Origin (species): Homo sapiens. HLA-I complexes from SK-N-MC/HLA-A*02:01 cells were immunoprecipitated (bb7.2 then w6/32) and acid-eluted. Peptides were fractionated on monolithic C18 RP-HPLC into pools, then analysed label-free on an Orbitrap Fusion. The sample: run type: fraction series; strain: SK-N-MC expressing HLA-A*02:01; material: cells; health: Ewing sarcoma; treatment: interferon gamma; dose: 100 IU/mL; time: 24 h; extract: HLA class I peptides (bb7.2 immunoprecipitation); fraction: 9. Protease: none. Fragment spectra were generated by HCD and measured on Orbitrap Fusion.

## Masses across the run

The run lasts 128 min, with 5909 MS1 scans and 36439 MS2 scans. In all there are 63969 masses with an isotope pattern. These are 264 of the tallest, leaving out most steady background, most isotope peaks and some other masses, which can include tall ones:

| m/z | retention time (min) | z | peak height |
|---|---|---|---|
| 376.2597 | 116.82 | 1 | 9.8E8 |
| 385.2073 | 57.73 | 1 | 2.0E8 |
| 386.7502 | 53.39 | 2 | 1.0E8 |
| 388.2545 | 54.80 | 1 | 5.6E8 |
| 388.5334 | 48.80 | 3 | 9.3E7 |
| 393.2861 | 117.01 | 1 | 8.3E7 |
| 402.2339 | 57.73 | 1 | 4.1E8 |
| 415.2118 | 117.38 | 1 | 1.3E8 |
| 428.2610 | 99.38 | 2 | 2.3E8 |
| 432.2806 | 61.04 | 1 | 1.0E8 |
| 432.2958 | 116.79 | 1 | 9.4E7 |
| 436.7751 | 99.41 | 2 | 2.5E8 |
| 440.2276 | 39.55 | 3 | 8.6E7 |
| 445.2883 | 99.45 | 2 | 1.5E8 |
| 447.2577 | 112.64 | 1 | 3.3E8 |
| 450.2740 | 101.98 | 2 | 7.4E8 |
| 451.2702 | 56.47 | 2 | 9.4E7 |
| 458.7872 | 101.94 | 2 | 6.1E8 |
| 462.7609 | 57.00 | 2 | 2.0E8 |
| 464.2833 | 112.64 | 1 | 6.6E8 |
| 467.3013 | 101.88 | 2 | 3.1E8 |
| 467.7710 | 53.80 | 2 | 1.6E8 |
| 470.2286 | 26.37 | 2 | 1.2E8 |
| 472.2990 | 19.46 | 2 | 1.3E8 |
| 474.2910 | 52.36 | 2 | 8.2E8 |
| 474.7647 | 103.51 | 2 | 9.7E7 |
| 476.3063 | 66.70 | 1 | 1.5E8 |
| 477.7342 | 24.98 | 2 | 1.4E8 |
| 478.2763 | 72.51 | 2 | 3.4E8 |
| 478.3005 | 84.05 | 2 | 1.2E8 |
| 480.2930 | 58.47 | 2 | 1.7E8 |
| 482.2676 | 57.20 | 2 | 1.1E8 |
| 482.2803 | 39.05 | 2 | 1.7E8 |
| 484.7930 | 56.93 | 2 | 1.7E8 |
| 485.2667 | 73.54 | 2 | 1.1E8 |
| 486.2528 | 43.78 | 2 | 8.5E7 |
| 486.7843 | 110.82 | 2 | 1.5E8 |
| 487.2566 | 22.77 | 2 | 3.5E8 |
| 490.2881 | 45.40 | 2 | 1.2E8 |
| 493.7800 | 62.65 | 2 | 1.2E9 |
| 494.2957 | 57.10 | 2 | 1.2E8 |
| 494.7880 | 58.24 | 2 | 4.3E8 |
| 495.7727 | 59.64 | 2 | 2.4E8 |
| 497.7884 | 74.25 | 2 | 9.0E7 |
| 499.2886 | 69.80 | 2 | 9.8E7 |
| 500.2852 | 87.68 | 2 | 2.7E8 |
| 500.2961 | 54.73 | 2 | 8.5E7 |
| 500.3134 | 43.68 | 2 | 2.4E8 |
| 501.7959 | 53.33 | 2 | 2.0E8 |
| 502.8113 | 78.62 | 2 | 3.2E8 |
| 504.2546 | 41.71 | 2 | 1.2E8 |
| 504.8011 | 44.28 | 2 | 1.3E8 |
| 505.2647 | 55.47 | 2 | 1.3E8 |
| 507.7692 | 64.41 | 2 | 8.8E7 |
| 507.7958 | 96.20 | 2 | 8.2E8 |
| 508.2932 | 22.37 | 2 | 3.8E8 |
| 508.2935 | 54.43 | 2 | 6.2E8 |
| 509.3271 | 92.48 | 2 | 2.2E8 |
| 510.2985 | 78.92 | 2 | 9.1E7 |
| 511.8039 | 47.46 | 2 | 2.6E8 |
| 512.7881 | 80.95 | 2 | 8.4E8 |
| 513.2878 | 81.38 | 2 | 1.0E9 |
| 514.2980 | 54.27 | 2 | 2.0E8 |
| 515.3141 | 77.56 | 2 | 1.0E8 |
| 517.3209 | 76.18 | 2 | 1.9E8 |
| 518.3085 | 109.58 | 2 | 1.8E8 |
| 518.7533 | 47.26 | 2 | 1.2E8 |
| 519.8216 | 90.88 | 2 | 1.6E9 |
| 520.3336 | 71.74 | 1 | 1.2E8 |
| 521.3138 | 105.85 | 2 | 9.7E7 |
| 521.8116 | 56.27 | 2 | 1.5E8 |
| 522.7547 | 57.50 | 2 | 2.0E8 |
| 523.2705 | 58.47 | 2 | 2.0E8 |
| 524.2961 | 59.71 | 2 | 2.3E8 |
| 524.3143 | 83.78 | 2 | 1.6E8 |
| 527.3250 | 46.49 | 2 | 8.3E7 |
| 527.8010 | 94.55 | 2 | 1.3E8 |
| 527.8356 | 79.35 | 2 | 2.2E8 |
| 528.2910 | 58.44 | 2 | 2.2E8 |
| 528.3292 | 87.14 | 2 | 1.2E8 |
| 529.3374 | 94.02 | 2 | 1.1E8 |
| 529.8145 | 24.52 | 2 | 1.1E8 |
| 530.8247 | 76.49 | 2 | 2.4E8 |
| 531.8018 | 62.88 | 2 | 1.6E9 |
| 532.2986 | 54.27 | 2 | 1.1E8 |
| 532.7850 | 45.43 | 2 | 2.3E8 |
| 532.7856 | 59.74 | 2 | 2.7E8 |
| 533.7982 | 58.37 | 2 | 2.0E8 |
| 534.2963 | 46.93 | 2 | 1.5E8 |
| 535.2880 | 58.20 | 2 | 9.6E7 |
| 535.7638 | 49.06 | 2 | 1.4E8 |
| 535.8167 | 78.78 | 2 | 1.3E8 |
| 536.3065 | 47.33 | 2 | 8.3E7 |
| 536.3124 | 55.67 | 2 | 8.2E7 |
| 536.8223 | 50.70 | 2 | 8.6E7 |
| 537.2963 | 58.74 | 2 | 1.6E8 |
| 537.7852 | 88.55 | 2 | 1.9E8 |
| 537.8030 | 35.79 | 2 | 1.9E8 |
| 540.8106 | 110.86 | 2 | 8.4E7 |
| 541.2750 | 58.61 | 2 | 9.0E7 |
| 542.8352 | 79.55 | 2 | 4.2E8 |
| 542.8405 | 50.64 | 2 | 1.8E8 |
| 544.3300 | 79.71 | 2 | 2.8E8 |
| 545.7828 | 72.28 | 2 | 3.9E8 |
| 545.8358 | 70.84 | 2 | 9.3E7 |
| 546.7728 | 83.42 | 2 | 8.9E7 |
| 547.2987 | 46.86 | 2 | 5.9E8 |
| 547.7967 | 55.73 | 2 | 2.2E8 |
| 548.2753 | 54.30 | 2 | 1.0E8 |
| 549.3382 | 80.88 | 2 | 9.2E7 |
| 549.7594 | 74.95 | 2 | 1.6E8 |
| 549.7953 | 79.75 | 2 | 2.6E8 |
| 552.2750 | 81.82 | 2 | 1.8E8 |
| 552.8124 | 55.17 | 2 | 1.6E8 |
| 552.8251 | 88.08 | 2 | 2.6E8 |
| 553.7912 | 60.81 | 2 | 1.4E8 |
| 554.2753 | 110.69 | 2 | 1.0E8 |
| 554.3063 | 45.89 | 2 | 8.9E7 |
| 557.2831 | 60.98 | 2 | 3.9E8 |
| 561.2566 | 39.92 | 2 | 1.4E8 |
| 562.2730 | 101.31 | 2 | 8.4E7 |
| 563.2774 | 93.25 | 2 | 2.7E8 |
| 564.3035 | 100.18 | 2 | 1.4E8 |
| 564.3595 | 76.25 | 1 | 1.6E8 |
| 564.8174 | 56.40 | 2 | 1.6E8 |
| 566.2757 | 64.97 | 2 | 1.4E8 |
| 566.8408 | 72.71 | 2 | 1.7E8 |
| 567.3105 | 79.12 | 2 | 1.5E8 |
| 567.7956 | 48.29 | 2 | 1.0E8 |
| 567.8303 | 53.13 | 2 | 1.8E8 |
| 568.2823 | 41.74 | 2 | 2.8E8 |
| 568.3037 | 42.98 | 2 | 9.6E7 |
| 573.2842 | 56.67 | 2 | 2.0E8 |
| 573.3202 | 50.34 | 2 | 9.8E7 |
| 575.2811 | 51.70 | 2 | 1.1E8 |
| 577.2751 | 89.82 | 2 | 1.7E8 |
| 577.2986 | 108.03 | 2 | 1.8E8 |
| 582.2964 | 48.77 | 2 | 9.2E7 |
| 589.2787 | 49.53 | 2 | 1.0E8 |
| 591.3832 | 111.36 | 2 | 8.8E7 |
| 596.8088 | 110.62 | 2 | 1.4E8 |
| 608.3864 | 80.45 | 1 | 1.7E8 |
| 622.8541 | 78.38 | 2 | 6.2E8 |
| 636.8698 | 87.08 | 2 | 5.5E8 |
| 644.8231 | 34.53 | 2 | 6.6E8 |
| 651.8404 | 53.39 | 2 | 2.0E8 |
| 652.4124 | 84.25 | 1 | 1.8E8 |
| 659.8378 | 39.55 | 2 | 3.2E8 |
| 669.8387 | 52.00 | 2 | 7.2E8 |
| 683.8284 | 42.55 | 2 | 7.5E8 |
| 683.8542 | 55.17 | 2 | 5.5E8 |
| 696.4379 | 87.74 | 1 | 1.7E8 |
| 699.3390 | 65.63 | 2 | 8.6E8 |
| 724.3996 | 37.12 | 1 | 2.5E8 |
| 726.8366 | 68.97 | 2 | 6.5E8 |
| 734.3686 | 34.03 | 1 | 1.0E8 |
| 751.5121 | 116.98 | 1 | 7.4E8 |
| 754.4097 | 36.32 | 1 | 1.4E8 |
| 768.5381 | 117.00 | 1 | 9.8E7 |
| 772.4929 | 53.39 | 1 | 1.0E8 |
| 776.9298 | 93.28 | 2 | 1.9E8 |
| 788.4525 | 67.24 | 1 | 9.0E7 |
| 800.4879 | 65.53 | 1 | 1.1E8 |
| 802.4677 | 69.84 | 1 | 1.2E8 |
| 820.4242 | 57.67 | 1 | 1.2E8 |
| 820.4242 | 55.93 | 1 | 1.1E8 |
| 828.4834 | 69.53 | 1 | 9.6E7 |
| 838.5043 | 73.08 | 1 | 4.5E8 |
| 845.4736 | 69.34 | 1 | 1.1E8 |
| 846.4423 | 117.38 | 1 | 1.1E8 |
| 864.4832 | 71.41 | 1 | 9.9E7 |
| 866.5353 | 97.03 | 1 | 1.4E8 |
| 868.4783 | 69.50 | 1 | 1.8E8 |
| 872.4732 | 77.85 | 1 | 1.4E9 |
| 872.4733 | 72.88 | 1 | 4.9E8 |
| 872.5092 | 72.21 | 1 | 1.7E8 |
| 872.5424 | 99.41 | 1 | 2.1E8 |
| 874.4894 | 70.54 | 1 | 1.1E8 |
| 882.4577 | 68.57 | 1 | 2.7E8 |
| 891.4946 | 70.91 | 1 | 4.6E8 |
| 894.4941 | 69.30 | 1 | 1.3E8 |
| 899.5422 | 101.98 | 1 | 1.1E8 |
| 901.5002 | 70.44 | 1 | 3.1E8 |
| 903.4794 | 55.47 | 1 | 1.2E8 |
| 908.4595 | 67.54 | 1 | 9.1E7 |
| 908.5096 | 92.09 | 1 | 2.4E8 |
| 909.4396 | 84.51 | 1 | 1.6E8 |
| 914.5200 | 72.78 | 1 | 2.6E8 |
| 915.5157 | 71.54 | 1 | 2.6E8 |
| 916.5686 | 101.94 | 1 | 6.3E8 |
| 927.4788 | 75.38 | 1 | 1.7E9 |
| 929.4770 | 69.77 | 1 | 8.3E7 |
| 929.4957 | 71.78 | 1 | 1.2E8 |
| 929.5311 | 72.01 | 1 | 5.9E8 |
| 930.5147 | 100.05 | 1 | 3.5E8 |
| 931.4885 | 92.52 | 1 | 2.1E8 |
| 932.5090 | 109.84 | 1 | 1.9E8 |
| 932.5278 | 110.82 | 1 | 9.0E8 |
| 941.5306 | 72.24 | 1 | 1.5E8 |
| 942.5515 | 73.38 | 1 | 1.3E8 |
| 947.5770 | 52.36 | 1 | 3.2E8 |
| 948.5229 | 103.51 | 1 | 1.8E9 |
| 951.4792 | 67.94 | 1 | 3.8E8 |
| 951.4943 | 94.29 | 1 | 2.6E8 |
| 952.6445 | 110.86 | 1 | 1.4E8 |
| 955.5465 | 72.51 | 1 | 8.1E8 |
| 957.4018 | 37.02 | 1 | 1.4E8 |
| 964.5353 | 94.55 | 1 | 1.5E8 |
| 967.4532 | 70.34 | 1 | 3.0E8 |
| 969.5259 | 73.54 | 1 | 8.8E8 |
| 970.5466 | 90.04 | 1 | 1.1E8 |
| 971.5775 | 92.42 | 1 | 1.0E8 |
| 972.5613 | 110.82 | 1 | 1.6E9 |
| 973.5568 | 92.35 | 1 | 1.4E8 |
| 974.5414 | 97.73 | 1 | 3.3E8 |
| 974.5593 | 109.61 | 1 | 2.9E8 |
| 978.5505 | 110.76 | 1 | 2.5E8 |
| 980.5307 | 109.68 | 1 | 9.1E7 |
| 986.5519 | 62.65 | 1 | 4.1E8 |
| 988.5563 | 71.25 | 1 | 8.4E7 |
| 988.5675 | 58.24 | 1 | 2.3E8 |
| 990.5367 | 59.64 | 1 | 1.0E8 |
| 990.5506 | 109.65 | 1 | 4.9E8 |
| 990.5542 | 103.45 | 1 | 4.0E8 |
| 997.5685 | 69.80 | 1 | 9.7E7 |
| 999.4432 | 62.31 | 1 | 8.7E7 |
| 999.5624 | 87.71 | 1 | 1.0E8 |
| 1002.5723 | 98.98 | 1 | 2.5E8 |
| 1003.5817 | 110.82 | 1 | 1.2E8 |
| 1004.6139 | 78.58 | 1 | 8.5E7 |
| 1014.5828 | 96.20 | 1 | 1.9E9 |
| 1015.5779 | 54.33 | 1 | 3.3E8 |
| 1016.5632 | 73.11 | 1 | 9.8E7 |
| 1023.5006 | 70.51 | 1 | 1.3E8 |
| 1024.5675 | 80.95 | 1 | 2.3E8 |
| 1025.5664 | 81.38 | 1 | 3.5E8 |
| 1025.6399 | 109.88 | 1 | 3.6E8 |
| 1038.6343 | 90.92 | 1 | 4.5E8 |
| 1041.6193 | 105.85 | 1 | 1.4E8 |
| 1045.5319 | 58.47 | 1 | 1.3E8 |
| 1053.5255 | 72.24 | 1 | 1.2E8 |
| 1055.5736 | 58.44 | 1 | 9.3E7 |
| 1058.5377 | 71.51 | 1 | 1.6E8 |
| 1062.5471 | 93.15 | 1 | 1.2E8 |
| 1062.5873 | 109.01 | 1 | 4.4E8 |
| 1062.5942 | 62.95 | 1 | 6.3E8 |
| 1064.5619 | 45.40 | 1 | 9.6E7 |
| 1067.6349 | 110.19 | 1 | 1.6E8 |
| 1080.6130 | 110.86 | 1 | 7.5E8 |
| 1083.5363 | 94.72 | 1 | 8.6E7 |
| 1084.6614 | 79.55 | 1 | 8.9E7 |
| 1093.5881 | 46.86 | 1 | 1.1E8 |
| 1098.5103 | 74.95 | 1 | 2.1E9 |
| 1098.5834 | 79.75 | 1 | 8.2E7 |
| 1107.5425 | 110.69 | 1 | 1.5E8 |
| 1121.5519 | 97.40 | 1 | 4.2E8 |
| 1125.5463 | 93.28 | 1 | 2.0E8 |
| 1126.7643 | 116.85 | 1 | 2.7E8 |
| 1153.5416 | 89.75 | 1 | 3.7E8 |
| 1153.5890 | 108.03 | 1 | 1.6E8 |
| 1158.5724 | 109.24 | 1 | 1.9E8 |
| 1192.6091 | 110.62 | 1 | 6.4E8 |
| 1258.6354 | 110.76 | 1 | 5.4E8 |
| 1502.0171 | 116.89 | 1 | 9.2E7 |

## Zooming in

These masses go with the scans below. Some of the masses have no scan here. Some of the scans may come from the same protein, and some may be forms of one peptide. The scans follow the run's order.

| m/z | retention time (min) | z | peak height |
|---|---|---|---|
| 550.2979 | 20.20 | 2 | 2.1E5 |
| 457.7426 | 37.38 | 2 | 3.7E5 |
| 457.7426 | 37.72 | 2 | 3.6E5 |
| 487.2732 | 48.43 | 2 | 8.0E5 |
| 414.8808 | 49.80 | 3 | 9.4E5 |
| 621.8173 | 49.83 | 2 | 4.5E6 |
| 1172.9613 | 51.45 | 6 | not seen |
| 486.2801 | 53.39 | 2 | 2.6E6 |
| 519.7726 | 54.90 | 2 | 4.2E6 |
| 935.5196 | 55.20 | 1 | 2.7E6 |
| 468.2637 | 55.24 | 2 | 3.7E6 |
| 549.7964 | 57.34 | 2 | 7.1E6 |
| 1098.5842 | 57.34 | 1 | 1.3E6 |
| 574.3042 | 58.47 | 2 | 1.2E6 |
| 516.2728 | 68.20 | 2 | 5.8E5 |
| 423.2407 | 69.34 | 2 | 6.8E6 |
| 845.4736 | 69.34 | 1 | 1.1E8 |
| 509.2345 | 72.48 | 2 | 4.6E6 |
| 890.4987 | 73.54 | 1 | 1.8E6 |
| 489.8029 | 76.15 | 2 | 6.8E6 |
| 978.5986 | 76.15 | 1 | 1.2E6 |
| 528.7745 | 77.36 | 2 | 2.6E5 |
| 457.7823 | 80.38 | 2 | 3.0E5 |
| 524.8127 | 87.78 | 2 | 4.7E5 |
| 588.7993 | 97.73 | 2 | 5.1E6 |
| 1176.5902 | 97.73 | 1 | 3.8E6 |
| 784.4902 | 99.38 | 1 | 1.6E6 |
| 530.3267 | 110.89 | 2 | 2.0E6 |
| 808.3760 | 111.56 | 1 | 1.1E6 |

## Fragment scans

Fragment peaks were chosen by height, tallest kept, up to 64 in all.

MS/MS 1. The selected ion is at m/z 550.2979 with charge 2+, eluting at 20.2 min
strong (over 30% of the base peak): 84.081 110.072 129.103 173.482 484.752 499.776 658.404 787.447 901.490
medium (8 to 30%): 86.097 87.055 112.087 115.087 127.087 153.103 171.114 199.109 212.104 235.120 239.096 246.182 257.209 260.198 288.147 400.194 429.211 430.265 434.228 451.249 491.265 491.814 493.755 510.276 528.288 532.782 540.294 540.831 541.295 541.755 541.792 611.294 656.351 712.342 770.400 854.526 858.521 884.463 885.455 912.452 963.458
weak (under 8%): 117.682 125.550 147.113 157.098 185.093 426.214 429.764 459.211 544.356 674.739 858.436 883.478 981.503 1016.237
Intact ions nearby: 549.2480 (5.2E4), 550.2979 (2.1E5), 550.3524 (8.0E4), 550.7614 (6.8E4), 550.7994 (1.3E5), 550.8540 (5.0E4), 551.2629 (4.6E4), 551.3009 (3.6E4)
Leading candidate: TPNENRQKL
ID confidence: 0.99
Other candidates: none close
Source protein: Polycomb protein SUZ12 (SUZ12, Q15022)
Assigned peaks: imm K-NH3 (84.081); imm L/I (86.097); imm N (87.055); imm R-NH3 (112.087); a_2 (171.114); b_2 (199.109); y_2 (260.198); int ENR (400.194); y_7^2+ (451.249); b_8^2+ (484.752); y_8-NH3^2+ (491.265); y_8^2+ (499.776); prec-H2O^2+ (541.295); prec-NH3^2+ (541.792); y_4 (544.356); int PNENR (611.294); y_5 (658.404); b_6 (712.342); y_6 (787.447); y_7-H2O (883.478); y_7-NH3 (884.463); y_7 (901.490)

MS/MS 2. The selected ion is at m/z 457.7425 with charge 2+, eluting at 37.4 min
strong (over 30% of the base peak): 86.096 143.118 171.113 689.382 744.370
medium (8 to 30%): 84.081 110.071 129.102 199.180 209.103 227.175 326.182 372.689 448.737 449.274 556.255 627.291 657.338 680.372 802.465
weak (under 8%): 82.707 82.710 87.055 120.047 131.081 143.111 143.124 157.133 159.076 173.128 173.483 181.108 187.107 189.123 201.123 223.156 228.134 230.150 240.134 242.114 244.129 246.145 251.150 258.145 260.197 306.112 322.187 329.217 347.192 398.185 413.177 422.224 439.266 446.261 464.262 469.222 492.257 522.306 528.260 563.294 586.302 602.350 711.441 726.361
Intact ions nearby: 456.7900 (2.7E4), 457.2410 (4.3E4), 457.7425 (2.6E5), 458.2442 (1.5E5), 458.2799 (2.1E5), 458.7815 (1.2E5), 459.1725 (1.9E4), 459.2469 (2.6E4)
Leading candidate: AVSAM[Oxidation]LHAV
ID confidence: 0.99
Other candidates: none close
Source protein: Coiled-coil domain-containing protein 97 (CCDC97, Q96F63)
Assigned peaks: imm L/I (86.096); imm H (110.071); int SA-CO (131.081); a_2 (143.118); int SA (159.076); b_2 (171.113); int HA-CO (181.108); int VS (187.107); y_2 (189.123); int HA (209.103); int LH-CO (223.156); a_3 (230.150); b_3-H2O (240.134); int LH (251.150); b_3 (258.145); int SAM[Oxidation] (306.112); int LHA (322.187); y_3 (326.182); y_7^2+ (372.689); int M[Oxidation]LH (398.185); y_8^2+ (422.224); y_4 (439.266); prec-H2O^2+ (448.737); int AM[Oxidation]LH (469.222); y_5-CH4SO (522.306); y_5 (586.302); y_6 (657.338); y_7-CH4SO (680.372); b_7 (726.361); y_7 (744.370)

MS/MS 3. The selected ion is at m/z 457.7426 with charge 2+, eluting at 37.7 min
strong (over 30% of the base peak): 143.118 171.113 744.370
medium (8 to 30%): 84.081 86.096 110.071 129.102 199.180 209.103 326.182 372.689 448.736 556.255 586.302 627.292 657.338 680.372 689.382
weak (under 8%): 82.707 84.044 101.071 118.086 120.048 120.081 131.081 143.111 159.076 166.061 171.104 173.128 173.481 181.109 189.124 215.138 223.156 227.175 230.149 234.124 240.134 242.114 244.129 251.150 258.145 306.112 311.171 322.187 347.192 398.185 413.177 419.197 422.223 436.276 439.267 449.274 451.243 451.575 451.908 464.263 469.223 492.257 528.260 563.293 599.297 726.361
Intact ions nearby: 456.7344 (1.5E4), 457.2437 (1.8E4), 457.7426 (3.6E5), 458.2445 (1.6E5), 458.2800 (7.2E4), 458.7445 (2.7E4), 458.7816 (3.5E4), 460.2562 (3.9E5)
The same precursor as scan 2 and at about the same time. The peaks in common include scan 2's y_2, y_3, y_4, y_5, y_6, y_7, y_7^2+ and y_8^2+.
Leading candidate: AVSAM[Oxidation]LHAV
ID confidence: 0.99
Other candidates: none close
Source protein: Coiled-coil domain-containing protein 97 (CCDC97, Q96F63)
Assigned peaks: imm L/I (86.096); imm H (110.071); y_1 (118.086); int SA-CO (131.081); a_2 (143.118); int SA (159.076); b_2 (171.113); int HA-CO (181.109); y_2 (189.124); int HA (209.103); int LH-CO (223.156); a_3 (230.149); b_3-H2O (240.134); int LH (251.150); b_3 (258.145); int SAM[Oxidation] (306.112); b_4-H2O (311.171); int LHA (322.187); y_3 (326.182); y_7^2+ (372.689); int M[Oxidation]LH (398.185); int SAM[Oxidation]L (419.197); y_8^2+ (422.223); y_4 (439.267); prec-H2O^2+ (448.736); int AM[Oxidation]LH (469.223); y_5 (586.302); y_6 (657.338); y_7-CH4SO (680.372); b_7 (726.361); y_7 (744.370)

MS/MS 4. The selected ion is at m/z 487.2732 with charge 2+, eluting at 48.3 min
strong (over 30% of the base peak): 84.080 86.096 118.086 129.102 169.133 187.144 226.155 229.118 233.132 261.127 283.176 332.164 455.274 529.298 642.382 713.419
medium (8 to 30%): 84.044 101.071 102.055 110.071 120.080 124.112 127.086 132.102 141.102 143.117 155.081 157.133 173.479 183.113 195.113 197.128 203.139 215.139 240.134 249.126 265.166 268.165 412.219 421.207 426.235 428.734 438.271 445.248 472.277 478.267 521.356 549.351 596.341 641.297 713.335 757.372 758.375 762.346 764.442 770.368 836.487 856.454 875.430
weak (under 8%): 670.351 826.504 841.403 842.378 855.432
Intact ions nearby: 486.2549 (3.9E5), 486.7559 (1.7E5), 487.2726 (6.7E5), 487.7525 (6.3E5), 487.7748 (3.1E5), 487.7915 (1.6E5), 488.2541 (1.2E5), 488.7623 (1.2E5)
Leading candidate: M[Oxidation]LALGPKEV
ID confidence: 0.99
Other candidates: none close
Source protein: Nondiscriminating glutamyl-tRNA synthetase EARS2, mitochondrial (EARS2, Q5JPH6)
Assigned peaks: imm E-H2O (84.044); imm K-NH3 (84.080); imm L/I (86.096); imm E (102.055); y_1 (118.086); int GP-CO (127.086); int GP (155.081); b_2-CH4SO (197.128); int PK (226.155); y_2-H2O (229.118); a_2 (233.132); b_2 (261.127); b_3-CH4SO (268.165); int GPK (283.176); b_3 (332.164); int GPKE (412.219); b_8^2+ (428.734); b_5-CH4SO (438.271); b_4 (445.248); prec-CH4SO^2+ (455.274); y_4 (472.277); prec-H2O^2+ (478.267); y_5 (529.298); y_6 (642.382); y_7 (713.419); y_8 (826.504); b_8 (856.454)

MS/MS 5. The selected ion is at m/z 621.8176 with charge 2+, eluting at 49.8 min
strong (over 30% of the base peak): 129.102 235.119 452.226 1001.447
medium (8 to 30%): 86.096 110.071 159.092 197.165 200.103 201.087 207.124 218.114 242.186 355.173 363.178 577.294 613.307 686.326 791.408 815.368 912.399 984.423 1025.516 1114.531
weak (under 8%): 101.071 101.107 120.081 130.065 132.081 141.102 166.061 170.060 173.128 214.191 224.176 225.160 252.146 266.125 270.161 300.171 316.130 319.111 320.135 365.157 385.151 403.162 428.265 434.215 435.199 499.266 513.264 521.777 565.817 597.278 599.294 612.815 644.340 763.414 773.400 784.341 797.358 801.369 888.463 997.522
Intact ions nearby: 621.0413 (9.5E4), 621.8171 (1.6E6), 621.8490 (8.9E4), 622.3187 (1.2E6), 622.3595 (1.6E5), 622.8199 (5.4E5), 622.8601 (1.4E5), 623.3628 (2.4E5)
Leading candidate: KIWESFPHQA
ID confidence: 0.99
Other candidates: none close
Source protein: DIS3-like exonuclease 1 (DIS3L, Q8TF46)
Assigned peaks: imm L/I (86.096); imm Q (101.071); a_1 (101.107); imm H (110.071); imm F (120.081); imm W (159.092); y_2-H2O (200.103); y_2-NH3 (201.087); int PH-CO (207.124); a_2 (214.191); y_2 (218.114); b_2-H2O (224.176); b_2-NH3 (225.160); int PH (235.119); b_2 (242.186); int HQ (266.125); int IW (300.171); int WE (316.130); y_3 (355.173); int PHQ (363.178); int WES-H2O (385.151); int WES (403.162); b_3 (428.265); y_4-H2O (434.215); y_4-NH3 (435.199); y_4 (452.226); b_8^2+ (513.264); b_9^2+ (577.294); y_5 (599.294); prec-H2O^2+ (612.815); prec-NH3^2+ (613.307); b_5 (644.340); y_6 (686.326); a_6 (763.414); b_6-H2O (773.400); b_6 (791.408); y_7-H2O (797.358); y_7 (815.368); b_7 (888.463); y_8-NH3 (984.423); a_8 (997.522); y_8 (1001.447); b_8 (1025.516); y_9 (1114.531)

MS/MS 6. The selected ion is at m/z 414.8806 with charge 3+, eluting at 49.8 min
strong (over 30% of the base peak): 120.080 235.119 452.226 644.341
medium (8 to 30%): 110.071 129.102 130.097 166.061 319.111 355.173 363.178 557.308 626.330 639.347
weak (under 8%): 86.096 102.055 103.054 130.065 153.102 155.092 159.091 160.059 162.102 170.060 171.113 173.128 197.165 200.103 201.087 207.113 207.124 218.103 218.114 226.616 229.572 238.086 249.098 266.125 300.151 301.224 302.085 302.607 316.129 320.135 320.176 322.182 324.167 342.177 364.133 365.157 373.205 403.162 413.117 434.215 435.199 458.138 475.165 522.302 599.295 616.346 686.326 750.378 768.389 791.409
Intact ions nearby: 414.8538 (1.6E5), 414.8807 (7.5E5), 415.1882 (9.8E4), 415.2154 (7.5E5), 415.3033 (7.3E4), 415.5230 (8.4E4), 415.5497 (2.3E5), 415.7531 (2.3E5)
Same neutral mass as scan 5, at another charge and at about the same time. Recurring here: scan 5's b_5, b_6, y_2, y_3, y_4, y_5 and y_6.
Leading candidate: KIWESFPHQA
ID confidence: 0.99
Other candidates: none close
Source protein: DIS3-like exonuclease 1 (DIS3L, Q8TF46)
Assigned peaks: imm L/I (86.096); imm E (102.055); imm H (110.071); imm F (120.080); imm W (159.091); y_2-H2O (200.103); y_2-NH3 (201.087); int PH-CO (207.124); y_4-NH3^2+ (218.103); y_2 (218.114); y_4^2+ (226.616); int PH (235.119); int HQ (266.125); y_5^2+ (300.151); int WE (316.129); y_3 (355.173); int PHQ (363.178); int WES (403.162); y_4-H2O (434.215); y_4-NH3 (435.199); y_4 (452.226); b_4 (557.308); y_5 (599.295); a_5 (616.346); b_5-H2O (626.330); b_5 (644.341); y_6 (686.326); b_6 (791.409)

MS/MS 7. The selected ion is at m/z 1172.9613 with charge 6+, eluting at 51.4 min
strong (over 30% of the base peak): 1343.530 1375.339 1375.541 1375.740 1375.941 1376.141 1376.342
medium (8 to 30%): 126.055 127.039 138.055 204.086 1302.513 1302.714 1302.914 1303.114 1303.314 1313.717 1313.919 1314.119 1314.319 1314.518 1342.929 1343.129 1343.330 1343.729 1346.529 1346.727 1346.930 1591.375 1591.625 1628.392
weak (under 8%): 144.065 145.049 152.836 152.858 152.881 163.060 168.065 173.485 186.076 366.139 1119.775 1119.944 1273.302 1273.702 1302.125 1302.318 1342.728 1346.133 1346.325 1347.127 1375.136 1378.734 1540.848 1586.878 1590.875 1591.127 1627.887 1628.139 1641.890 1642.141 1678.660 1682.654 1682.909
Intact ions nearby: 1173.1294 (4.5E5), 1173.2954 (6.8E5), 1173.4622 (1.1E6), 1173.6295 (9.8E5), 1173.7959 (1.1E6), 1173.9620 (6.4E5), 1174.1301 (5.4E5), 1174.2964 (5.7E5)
Leading candidate: no peptide assigned

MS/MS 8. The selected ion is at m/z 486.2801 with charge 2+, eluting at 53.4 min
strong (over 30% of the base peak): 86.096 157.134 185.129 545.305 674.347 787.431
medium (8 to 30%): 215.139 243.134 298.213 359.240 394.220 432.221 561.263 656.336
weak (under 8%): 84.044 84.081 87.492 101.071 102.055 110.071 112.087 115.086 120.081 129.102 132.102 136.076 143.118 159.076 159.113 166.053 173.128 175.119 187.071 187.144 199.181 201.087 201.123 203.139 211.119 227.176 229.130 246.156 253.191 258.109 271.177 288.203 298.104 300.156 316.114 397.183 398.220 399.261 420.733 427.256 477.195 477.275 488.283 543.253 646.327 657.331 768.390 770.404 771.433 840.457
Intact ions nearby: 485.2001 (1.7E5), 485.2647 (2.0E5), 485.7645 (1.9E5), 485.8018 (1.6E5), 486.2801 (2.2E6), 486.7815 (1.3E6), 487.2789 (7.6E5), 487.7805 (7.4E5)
Leading candidate: AILEGEARL
ID confidence: 0.99
Other candidates: none close
Source protein: Oxysterol-binding protein-related protein 8 (OSBPL8, Q9BZF1)
Assigned peaks: imm E-H2O (84.044); imm L/I (86.096); imm E (102.055); imm R-NH3 (112.087); y_1 (132.102); a_2 (157.134); int EG-CO (159.076); b_2 (185.129); int EG (187.071); int IL-CO (199.181); int EA (201.087); int LE-CO (215.139); int IL (227.176); int LE (243.134); int GEA (258.109); y_2-NH3 (271.177); y_2 (288.203); int EGE-H2O (298.104); b_3 (298.213); int LEG (300.156); int EGE (316.114); y_3 (359.240); y_7^2+ (394.220); a_4 (399.261); b_8^2+ (420.733); b_4 (427.256); prec-H2O^2+ (477.275); y_4 (488.283); y_5 (545.305); y_6-H2O (656.336); y_6 (674.347); y_7-NH3 (770.404); y_7 (787.431); b_8 (840.457)

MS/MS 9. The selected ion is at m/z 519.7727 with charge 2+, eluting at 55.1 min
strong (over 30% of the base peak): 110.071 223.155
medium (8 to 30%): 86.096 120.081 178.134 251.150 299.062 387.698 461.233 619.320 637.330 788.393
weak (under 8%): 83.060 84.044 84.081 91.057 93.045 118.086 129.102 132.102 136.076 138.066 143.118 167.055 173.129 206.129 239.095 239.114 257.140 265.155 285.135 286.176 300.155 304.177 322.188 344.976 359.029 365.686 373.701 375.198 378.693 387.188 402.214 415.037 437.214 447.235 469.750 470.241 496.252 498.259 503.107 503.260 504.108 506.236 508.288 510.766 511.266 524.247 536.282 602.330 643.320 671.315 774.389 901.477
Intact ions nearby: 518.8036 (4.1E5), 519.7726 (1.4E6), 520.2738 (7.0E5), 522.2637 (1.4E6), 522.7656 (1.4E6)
Leading candidate: HIADVTHFV
ID confidence: 0.99
Other candidates: none close
Source protein: DIS3-like exonuclease 1 (DIS3L, Q8TF46)
Assigned peaks: imm L/I (86.096); imm H (110.071); y_1 (118.086); imm F (120.081); a_2 (223.155); int TH (239.114); b_2 (251.150); int HF-CO (257.140); y_2 (265.155); int HF (285.135); int IAD (300.155); b_3-H2O (304.177); b_3 (322.188); b_7-H2O^2+ (378.693); int ADVT (387.188); b_7^2+ (387.698); y_3 (402.214); b_4 (437.214); b_8^2+ (461.233); y_4 (503.260); a_5 (508.288); prec-H2O^2+ (510.766); prec-H2O^2+ isotope (511.266); b_5 (536.282); y_5 (602.330); b_6-H2O (619.320); b_6 (637.330); b_7 (774.389); y_7 (788.393); y_8 (901.477)

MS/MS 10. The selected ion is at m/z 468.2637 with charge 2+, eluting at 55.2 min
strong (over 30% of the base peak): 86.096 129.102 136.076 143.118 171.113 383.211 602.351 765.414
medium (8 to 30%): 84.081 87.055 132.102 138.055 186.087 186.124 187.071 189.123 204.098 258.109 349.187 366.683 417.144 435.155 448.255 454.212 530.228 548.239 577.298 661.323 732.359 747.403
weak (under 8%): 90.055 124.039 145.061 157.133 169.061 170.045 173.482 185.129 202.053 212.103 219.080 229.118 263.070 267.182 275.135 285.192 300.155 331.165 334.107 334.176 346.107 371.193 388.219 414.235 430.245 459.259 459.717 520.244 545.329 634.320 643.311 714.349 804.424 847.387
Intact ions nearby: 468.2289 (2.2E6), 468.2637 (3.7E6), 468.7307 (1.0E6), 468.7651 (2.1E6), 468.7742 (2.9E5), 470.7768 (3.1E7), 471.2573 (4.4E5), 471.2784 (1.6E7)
Leading candidate: GLYGKVEGL
ID confidence: 0.99
Other candidates: none close
Source protein: G-patch domain and KOW motifs-containing protein (GPKOW, Q92917)
Assigned peaks: imm K-NH3 (84.081); imm L/I (86.096); y_1 (132.102); imm Y (136.076); a_2 (143.118); int EG-H2O (169.061); b_2 (171.113); int GK (186.124); int EG (187.071); y_2 (189.123); int VE (229.118); int GKV (285.192); y_3-H2O (300.155); b_3 (334.176); int YGK (349.187); y_7^2+ (383.211); int GKVE (414.235); int YGKV (448.255); prec-H2O^2+ (459.259); y_5 (545.329); y_6 (602.351); b_7 (747.403); y_7 (765.414); b_8 (804.424)

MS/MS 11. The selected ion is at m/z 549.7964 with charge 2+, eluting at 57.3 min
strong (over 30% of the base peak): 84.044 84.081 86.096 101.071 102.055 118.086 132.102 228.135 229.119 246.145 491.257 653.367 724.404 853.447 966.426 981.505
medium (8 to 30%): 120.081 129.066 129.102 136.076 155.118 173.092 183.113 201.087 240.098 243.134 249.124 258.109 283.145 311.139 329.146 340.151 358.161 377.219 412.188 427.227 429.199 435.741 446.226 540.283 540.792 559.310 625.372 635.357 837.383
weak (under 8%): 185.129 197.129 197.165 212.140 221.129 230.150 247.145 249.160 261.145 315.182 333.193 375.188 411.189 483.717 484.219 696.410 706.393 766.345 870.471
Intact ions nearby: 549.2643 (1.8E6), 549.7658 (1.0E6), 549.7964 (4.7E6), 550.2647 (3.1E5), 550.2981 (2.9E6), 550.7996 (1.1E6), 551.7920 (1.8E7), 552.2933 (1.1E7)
Leading candidate: KTFYIAEQV
ID confidence: 0.99
Other candidates: none close
Source protein: Oxysterol-binding protein-related protein 8 (OSBPL8, Q9BZF1)
Assigned peaks: imm E-H2O (84.044); imm K-NH3 (84.081); imm L/I (86.096); imm Q (101.071); imm E (102.055); y_1 (118.086); imm F (120.081); imm Y (136.076); int AE-CO (173.092); int IA (185.129); int AE (201.087); b_2-H2O (212.140); int TF-CO (221.129); y_2-H2O (228.135); y_2-NH3 (229.119); b_2 (230.150); int EQ-H2O (240.098); y_2 (246.145); int TF (249.124); int EQ (258.109); int FY-CO (283.145); int FY (311.139); int AEQ (329.146); y_3-NH3 (358.161); y_3 (375.188); b_3 (377.219); int TFY (412.188); b_7^2+ (427.227); y_4-NH3 (429.199); y_4 (446.226); b_8^2+ (491.257); b_4 (540.283); prec-H2O^2+ (540.792); y_5 (559.310); a_5 (625.372); b_5-H2O (635.357); b_5 (653.367); a_6 (696.410); b_6-H2O (706.393); b_6 (724.404); b_7 (853.447); b_8 (981.505)

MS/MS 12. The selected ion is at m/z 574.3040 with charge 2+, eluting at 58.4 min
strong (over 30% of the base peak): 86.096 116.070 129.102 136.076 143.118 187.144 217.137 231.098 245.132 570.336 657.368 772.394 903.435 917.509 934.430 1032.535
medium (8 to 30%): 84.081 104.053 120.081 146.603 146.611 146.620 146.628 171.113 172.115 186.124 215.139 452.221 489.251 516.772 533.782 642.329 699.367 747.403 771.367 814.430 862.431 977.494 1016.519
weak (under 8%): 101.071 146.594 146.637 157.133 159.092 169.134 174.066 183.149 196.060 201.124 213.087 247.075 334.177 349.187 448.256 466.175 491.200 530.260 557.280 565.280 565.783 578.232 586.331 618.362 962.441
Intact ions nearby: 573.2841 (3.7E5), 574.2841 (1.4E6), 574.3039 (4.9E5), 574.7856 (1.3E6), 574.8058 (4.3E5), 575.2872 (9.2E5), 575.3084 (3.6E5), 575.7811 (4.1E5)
Relative to scan 10, this peptide measures about 212.08 Da heavier. The peaks in common include that scan's b_2, b_3 and b_7. Shifted by that mass, divided by the ion's charge: that scan's y_6 to 814.430 (y_8 here), y_7 to 977.494 (y_9 here), y_7^2+ to 489.251 (y_9^2+ here).
Leading candidate: GLYGKVEGLDP
ID confidence: 0.99
Other candidates: none close
Source protein: G-patch domain and KOW motifs-containing protein (GPKOW, Q92917)
Assigned peaks: imm K-NH3 (84.081); imm L/I (86.096); y_1 (116.070); imm Y (136.076); a_2 (143.118); b_2 (171.113); y_2-H2O (213.087); y_2 (231.098); b_3 (334.177); int YGK (349.187); int YGKV (448.256); y_9^2+ (489.251); b_10^2+ (516.772); b_6 (618.362); b_7 (747.403); y_8 (814.430); b_9 (917.509); y_9 (977.494); b_10 (1032.535)
Looks chimeric with: MLMDSPLNRA (2+, m/z 574.28): b_2 (245.132); b_4 (491.200); y_5 (570.336); b_5 (578.232); y_6 (657.368); y_7 (772.394); y_8 (903.435); y_9 (1016.519)

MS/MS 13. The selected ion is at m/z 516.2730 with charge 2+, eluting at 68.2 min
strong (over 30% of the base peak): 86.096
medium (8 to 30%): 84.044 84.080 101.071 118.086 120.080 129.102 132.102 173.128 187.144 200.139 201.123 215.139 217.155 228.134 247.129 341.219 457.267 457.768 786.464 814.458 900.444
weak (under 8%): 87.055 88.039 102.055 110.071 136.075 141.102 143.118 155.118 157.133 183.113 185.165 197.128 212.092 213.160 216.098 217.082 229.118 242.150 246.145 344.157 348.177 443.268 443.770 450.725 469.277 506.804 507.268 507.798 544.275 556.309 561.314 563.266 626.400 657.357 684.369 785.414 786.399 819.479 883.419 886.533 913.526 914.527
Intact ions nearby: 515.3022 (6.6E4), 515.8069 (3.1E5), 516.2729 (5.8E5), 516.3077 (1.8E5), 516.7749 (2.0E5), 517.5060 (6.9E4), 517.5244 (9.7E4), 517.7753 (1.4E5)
Leading candidate: NLLQSQTDL
ID confidence: 0.99
Other candidates: none close
Source protein: Cyclin-dependent kinase 12 (CDK12, Q9NYV4)
Assigned peaks: imm Q-NH3 (84.044); imm L/I (86.096); a_1 (87.055); imm D (88.039); imm Q (101.071); y_1 (132.102); a_2 (200.139); int QS (216.098); int TD (217.082); b_2 (228.134); y_2-H2O (229.118); int LQ (242.150); y_2 (247.129); b_3 (341.219); int QSQ (344.157); y_3 (348.177); b_4 (469.277); prec-H2O^2+ (507.268); b_5 (556.309); y_5 (563.266); b_6 (684.369); b_7 (785.414); y_7-H2O (786.399); b_8-NH3 (883.419); b_8 (900.444)

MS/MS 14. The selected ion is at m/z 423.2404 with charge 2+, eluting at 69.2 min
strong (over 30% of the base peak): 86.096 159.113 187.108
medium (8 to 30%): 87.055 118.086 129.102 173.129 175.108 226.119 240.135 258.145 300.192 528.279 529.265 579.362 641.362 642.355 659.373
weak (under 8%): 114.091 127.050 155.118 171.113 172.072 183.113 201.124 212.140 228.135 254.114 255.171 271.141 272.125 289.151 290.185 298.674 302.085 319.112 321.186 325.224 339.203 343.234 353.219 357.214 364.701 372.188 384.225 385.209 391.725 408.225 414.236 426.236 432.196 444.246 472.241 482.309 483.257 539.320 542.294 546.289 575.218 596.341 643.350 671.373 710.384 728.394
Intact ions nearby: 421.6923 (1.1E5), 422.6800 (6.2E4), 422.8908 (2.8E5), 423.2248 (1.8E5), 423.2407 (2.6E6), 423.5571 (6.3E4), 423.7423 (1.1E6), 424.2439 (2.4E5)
Leading candidate: SVIGSLNGV
ID confidence: 0.99
Other candidates: none close
Source protein: Protein fuzzy homolog (FUZ, Q9BT04)
Assigned peaks: imm L/I (86.096); imm N (87.055); y_1 (118.086); a_2 (159.113); int IG (171.113); int NG (172.072); int SL-CO (173.129); y_2 (175.108); int SL-H2O (183.113); b_2 (187.108); int SL (201.124); int LN (228.135); int IGS-H2O (240.135); int IGS (258.145); y_3-H2O (271.141); y_3-NH3 (272.125); y_3 (289.151); b_3 (300.192); b_4-H2O (339.203); b_4 (357.214); int GSLN (372.188); y_4-H2O (384.225); y_4-NH3 (385.209); prec-H2O^2+ (414.236); b_5-H2O (426.236); b_5 (444.246); y_5-NH3 (472.241); y_6-H2O (528.279); y_6-NH3 (529.265); b_6-H2O (539.320); y_6 (546.289); y_7-H2O (641.362); y_7 (659.373); b_7 (671.373); b_8-H2O (710.384); b_8 (728.394)

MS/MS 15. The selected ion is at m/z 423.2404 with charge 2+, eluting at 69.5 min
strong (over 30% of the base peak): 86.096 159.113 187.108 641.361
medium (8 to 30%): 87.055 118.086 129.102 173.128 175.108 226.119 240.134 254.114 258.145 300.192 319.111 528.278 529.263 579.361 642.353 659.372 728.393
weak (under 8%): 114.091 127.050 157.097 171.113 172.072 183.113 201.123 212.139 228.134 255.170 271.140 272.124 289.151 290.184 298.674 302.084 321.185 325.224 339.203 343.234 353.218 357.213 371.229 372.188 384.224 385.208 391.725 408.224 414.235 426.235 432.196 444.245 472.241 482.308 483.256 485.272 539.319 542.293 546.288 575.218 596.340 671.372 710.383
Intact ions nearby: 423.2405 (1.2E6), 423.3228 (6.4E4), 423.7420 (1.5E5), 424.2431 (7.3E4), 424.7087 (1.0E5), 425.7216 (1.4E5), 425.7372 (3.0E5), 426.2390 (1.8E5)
Same precursor as scan 14 and at about the same time. The peaks in common include that scan's b_5, b_7, b_8, y_1, y_2, y_3, y_6 and y_7.
Leading candidate: SVIGSLNGV
ID confidence: 0.99
Other candidates: none close
Source protein: Protein fuzzy homolog (FUZ, Q9BT04)
Assigned peaks: imm L/I (86.096); imm N (87.055); y_1 (118.086); y_2-H2O (157.097); a_2 (159.113); int IG (171.113); int NG (172.072); int SL-CO (173.128); y_2 (175.108); int SL-H2O (183.113); b_2 (187.108); int SL (201.123); int LN (228.134); int IGS-H2O (240.134); int IGS (258.145); y_3-H2O (271.140); y_3-NH3 (272.124); y_3 (289.151); b_3 (300.192); b_4-H2O (339.203); b_4 (357.213); int IGSL (371.229); int GSLN (372.188); y_4-H2O (384.224); y_4-NH3 (385.208); prec-H2O^2+ (414.235); b_5-H2O (426.235); b_5 (444.245); y_5-NH3 (472.241); y_6-H2O (528.278); y_6-NH3 (529.263); b_6-H2O (539.319); y_6 (546.288); y_7-H2O (641.361); y_7 (659.372); b_7 (671.372); b_8-H2O (710.383); b_8 (728.393)

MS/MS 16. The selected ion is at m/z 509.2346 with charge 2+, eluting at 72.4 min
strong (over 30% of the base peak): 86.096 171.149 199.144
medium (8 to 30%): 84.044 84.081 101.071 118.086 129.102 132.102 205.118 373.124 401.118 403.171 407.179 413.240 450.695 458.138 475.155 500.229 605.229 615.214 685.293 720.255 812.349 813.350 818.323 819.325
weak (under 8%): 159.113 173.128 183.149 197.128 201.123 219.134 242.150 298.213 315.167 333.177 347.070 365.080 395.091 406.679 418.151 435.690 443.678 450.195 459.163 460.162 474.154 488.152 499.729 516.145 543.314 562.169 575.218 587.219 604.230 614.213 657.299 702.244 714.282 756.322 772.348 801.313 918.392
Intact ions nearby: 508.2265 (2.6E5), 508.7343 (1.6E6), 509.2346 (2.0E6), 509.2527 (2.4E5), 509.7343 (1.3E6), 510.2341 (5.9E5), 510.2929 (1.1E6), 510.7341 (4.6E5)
Leading candidate: no confident match

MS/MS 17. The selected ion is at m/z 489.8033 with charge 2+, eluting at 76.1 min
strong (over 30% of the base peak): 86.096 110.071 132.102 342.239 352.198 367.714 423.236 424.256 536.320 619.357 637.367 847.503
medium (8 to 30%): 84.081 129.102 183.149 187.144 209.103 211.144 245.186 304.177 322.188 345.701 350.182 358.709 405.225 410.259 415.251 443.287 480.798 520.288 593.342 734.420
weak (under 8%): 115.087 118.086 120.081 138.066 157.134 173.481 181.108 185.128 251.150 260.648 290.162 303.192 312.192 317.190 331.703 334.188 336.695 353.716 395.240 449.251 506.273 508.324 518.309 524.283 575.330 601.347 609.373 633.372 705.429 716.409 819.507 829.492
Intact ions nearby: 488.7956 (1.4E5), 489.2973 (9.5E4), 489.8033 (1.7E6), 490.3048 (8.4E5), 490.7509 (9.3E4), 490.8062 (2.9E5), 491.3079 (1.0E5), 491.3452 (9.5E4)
Leading candidate: TLHALTPLL
ID confidence: 0.99
Other candidates: none close
Source protein: Protein fuzzy homolog (FUZ, Q9BT04)
Assigned peaks: imm L/I (86.096); imm H (110.071); y_1 (132.102); int AL-CO (157.134); int HA-CO (181.108); int PL-CO (183.149); int AL (185.128); a_2 (187.144); int HA (209.103); int PL (211.144); y_2 (245.186); int LH (251.150); int LTP (312.192); int LHA (322.188); b_3-H2O (334.188); y_3 (342.239); b_3 (352.198); b_7-H2O^2+ (358.709); b_7^2+ (367.714); a_4 (395.240); b_4-H2O (405.225); b_8-H2O^2+ (415.251); b_4 (423.236); b_8^2+ (424.256); y_4 (443.287); prec-H2O^2+ (480.798); a_5 (508.324); b_5-H2O (518.309); b_5 (536.320); a_6 (609.373); b_6-H2O (619.357); b_6 (637.367); b_7-H2O (716.409); b_7 (734.420); a_8 (819.507); b_8-H2O (829.492); b_8 (847.503)

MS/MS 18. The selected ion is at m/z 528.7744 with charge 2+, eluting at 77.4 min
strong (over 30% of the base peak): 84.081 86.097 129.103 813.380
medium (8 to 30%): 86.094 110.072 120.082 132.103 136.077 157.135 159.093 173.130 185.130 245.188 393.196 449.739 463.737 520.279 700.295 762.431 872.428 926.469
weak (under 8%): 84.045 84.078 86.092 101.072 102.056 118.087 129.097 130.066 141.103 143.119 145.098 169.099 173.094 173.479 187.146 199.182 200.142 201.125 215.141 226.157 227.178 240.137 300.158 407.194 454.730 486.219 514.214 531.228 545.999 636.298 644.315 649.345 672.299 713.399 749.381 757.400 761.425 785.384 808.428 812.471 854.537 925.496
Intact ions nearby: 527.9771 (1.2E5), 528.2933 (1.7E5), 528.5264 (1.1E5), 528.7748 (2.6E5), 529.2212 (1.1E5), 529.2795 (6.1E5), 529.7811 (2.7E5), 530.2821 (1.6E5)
Leading candidate: ALDLLDHM[Oxidation]L
ID confidence: 0.99
Other candidates: none close
Source protein: Cyclin-dependent kinase 12 (CDK12, Q9NYV4)
Assigned peaks: imm L/I (86.097); imm H (110.072); y_1 (132.103); a_2 (157.135); b_2 (185.130); y_2-CH4SO (215.141); b_3 (300.158); y_4 (531.228); y_5 (644.315); y_6 (757.400); y_7-CH4SO (808.428); y_7 (872.428)

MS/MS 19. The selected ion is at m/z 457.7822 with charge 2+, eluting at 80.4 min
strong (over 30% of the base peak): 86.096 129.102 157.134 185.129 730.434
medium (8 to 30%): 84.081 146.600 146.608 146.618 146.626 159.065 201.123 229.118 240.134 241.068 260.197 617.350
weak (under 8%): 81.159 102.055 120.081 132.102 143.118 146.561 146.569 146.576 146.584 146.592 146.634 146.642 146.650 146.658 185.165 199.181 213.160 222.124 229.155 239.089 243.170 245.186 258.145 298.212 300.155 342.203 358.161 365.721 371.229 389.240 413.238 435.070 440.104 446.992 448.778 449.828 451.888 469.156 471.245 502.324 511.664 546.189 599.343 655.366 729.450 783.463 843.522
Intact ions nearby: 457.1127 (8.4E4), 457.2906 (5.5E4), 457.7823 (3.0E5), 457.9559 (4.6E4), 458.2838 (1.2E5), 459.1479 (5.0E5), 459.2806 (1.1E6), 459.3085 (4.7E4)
Leading candidate: ALLDLEKL
ID confidence: 0.99
Other candidates: none close
Source protein: Nondiscriminating glutamyl-tRNA synthetase EARS2, mitochondrial (EARS2, Q5JPH6)
Assigned peaks: imm K-NH3 (84.081); imm L/I (86.096); imm E (102.055); y_1 (132.102); a_2 (157.134); b_2 (185.129); int LD-CO (201.123); int LD (229.118); int EK-H2O (240.134); y_2-NH3 (243.170); int EK (258.145); y_2 (260.197); b_3 (298.212); int LLD (342.203); int DLE (358.161); y_6^2+ (365.721); y_3-H2O (371.229); y_3 (389.240); b_4 (413.238); prec-H2O^2+ (448.778); int LDLE (471.245); y_4 (502.324); y_5-H2O (599.343); y_5 (617.350); b_6 (655.366); y_6 (730.434); b_7 (783.463); y_7 (843.522)

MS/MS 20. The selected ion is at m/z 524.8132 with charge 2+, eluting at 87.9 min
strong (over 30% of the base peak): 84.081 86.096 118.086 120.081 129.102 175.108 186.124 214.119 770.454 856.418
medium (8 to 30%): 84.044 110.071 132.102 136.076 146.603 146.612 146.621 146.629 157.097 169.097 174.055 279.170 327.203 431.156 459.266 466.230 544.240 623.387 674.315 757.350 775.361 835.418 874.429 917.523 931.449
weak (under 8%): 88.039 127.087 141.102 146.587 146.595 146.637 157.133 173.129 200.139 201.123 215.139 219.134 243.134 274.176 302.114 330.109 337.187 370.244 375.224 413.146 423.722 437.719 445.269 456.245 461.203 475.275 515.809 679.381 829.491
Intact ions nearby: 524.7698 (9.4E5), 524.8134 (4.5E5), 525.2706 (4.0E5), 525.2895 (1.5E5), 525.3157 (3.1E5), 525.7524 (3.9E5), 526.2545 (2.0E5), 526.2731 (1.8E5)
Leading candidate: KIQGPVFFL
ID confidence: 0.75
Other candidates: none close
Source protein: WD repeat-containing protein 17 (WDR17, Q8IZU2), if the peptide is right
Assigned peaks: imm Q-NH3 (84.044); imm K-NH3 (84.081); imm L/I (86.096); imm F (120.081); y_1 (132.102); y_2 (279.170); b_3 (370.244); b_8^2+ (459.266); prec-H2O^2+ (515.809); b_6 (623.387); y_6 (679.381); b_7 (770.454); b_8 (917.523)

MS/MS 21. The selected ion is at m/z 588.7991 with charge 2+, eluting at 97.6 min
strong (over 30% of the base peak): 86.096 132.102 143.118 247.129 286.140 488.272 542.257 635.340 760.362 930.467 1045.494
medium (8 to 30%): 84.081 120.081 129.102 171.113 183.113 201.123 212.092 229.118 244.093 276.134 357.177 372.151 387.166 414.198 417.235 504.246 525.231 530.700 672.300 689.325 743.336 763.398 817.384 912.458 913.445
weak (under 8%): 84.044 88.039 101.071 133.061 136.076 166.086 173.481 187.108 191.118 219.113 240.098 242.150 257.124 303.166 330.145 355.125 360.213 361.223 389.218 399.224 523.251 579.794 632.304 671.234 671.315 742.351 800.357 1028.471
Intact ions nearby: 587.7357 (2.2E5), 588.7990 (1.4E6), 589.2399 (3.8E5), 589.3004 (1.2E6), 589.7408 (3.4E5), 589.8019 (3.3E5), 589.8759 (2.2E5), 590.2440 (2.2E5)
Leading candidate: GLDQQFAGLDL
ID confidence: 0.99
Other candidates: none close
Source protein: ATP-dependent RNA helicase DDX3X (DDX3X, O00571)
Assigned peaks: imm Q-NH3 (84.044); imm L/I (86.096); imm D (88.039); imm Q (101.071); imm F (120.081); y_1 (132.102); a_2 (143.118); b_2 (171.113); int FA-CO (191.118); int FA (219.113); y_2-H2O (229.118); int AGL (242.150); int DQ (244.093); y_2 (247.129); int QQ (257.124); int QF (276.134); b_3 (286.140); int LDQ (357.177); y_3 (360.213); int DQQ (372.151); int FAGL (389.218); y_4-H2O (399.224); b_4 (414.198); y_4 (417.235); y_5 (488.272); b_5-NH3 (525.231); b_5 (542.257); prec-H2O^2+ (579.794); y_6 (635.340); b_6-H2O (671.315); b_6-NH3 (672.300); b_6 (689.325); b_7-H2O (742.351); b_7-NH3 (743.336); b_7 (760.362); y_7 (763.398); b_8-NH3 (800.357); b_8 (817.384); b_9-H2O (912.458); b_9-NH3 (913.445); b_9 (930.467); b_10-NH3 (1028.471); b_10 (1045.494)

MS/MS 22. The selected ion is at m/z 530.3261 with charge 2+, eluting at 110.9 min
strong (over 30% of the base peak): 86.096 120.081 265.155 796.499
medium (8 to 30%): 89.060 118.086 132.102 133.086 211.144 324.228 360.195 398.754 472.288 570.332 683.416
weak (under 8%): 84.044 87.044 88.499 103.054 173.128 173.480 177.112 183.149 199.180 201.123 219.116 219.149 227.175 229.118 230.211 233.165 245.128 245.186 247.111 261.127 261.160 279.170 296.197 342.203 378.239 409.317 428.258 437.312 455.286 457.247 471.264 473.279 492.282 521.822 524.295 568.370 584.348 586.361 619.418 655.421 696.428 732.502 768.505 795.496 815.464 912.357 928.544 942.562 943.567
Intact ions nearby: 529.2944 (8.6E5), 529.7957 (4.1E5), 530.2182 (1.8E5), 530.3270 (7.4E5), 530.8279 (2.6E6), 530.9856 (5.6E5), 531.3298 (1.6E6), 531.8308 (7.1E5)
Leading candidate: ILDLIQVFV
ID confidence: 0.99
Other candidates: none close
Source protein: AP-3 complex subunit sigma-1 (AP3S1, Q92572) (or a close relative)
Assigned peaks: imm Q-NH3 (84.044); imm L/I (86.096); y_1 (118.086); imm F (120.081); a_2 (199.180); int LD-CO (201.123); b_2 (227.175); int LD (229.118); y_2 (265.155); b_3 (342.203); b_4 (455.286); y_4 (492.282); b_5 (568.370); b_6 (696.428); b_7 (795.496); y_7-H2O (815.464); y_8-H2O (928.544); b_8 (942.562)

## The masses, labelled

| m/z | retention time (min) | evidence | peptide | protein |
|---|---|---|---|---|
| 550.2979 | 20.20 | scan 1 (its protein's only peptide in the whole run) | TPNENRQKL | SUZ12 (rests on one peptide) |
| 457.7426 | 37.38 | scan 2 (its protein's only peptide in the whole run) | AVSAM[Oxidation]LHAV | CCDC97 (rests on one peptide) |
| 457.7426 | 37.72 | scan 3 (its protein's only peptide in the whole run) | AVSAM[Oxidation]LHAV | CCDC97 (rests on one peptide) |
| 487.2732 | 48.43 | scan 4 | M[Oxidation]LALGPKEV | EARS2 |
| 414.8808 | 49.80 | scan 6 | KIWESFPHQA | DIS3L |
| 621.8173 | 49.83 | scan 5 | KIWESFPHQA | DIS3L |
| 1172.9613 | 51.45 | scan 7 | unknown | - |
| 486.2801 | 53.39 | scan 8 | AILEGEARL | OSBPL8 |
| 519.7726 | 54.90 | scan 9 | HIADVTHFV | DIS3L |
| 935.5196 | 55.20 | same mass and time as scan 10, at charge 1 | GLYGKVEGL | GPKOW |
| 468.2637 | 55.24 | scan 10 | GLYGKVEGL | GPKOW |
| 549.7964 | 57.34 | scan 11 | KTFYIAEQV | OSBPL8 |
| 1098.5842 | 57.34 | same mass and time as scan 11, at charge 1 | KTFYIAEQV | OSBPL8 |
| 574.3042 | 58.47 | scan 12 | GLYGKVEGLDP | GPKOW |
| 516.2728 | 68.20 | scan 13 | NLLQSQTDL | CDK12 |
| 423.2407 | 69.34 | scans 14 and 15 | SVIGSLNGV | FUZ |
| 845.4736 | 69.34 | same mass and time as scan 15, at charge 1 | SVIGSLNGV | FUZ |
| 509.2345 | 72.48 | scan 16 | unknown | - |
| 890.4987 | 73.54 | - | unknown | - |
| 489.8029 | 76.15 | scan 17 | TLHALTPLL | FUZ |
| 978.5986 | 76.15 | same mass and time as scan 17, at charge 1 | TLHALTPLL | FUZ |
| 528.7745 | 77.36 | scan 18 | ALDLLDHM[Oxidation]L | CDK12 |
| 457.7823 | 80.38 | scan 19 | ALLDLEKL | EARS2 |
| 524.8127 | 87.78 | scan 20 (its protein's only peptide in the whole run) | KIQGPVFFL (uncertain) | WDR17, if the peptide is right (rests on one peptide) |
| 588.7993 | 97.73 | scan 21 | GLDQQFAGLDL | DDX3X |
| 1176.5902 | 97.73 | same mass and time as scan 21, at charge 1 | GLDQQFAGLDL | DDX3X |
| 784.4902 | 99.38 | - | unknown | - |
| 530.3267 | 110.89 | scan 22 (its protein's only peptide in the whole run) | ILDLIQVFV | AP3S1 (or a close relative) (rests on one peptide) |
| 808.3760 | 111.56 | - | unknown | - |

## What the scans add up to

- Scans 4 and 19: 2 peptides of Nondiscriminating glutamyl-tRNA synthetase EARS2, mitochondrial (EARS2, Q5JPH6). These scans cover residues 344-351 and 505-513 of its 523 residues.
- Scans 5, 6 and 9: 2 peptides of DIS3-like exonuclease 1 (DIS3L, Q8TF46). These scans cover residues 504-512 and 695-704 of its 1054 residues.
- Scans 8 and 11: 2 peptides of Oxysterol-binding protein-related protein 8 (OSBPL8, Q9BZF1). These scans cover residues 504-512 and 549-557 of its 889 residues.
- Scans 10 and 12: 2 peptides of G-patch domain and KOW motifs-containing protein (GPKOW, Q92917). These scans cover residues 256-266 of its 476 residues.
- Scans 13 and 18: 2 peptides of Cyclin-dependent kinase 12 (CDK12, Q9NYV4). These scans cover residues 993-1001 and 1121-1129 of its 1490 residues.
- Scans 14, 15 and 17: 2 peptides of Protein fuzzy homolog (FUZ, Q9BT04). These scans cover residues 41-49 and 410-418 of its 418 residues.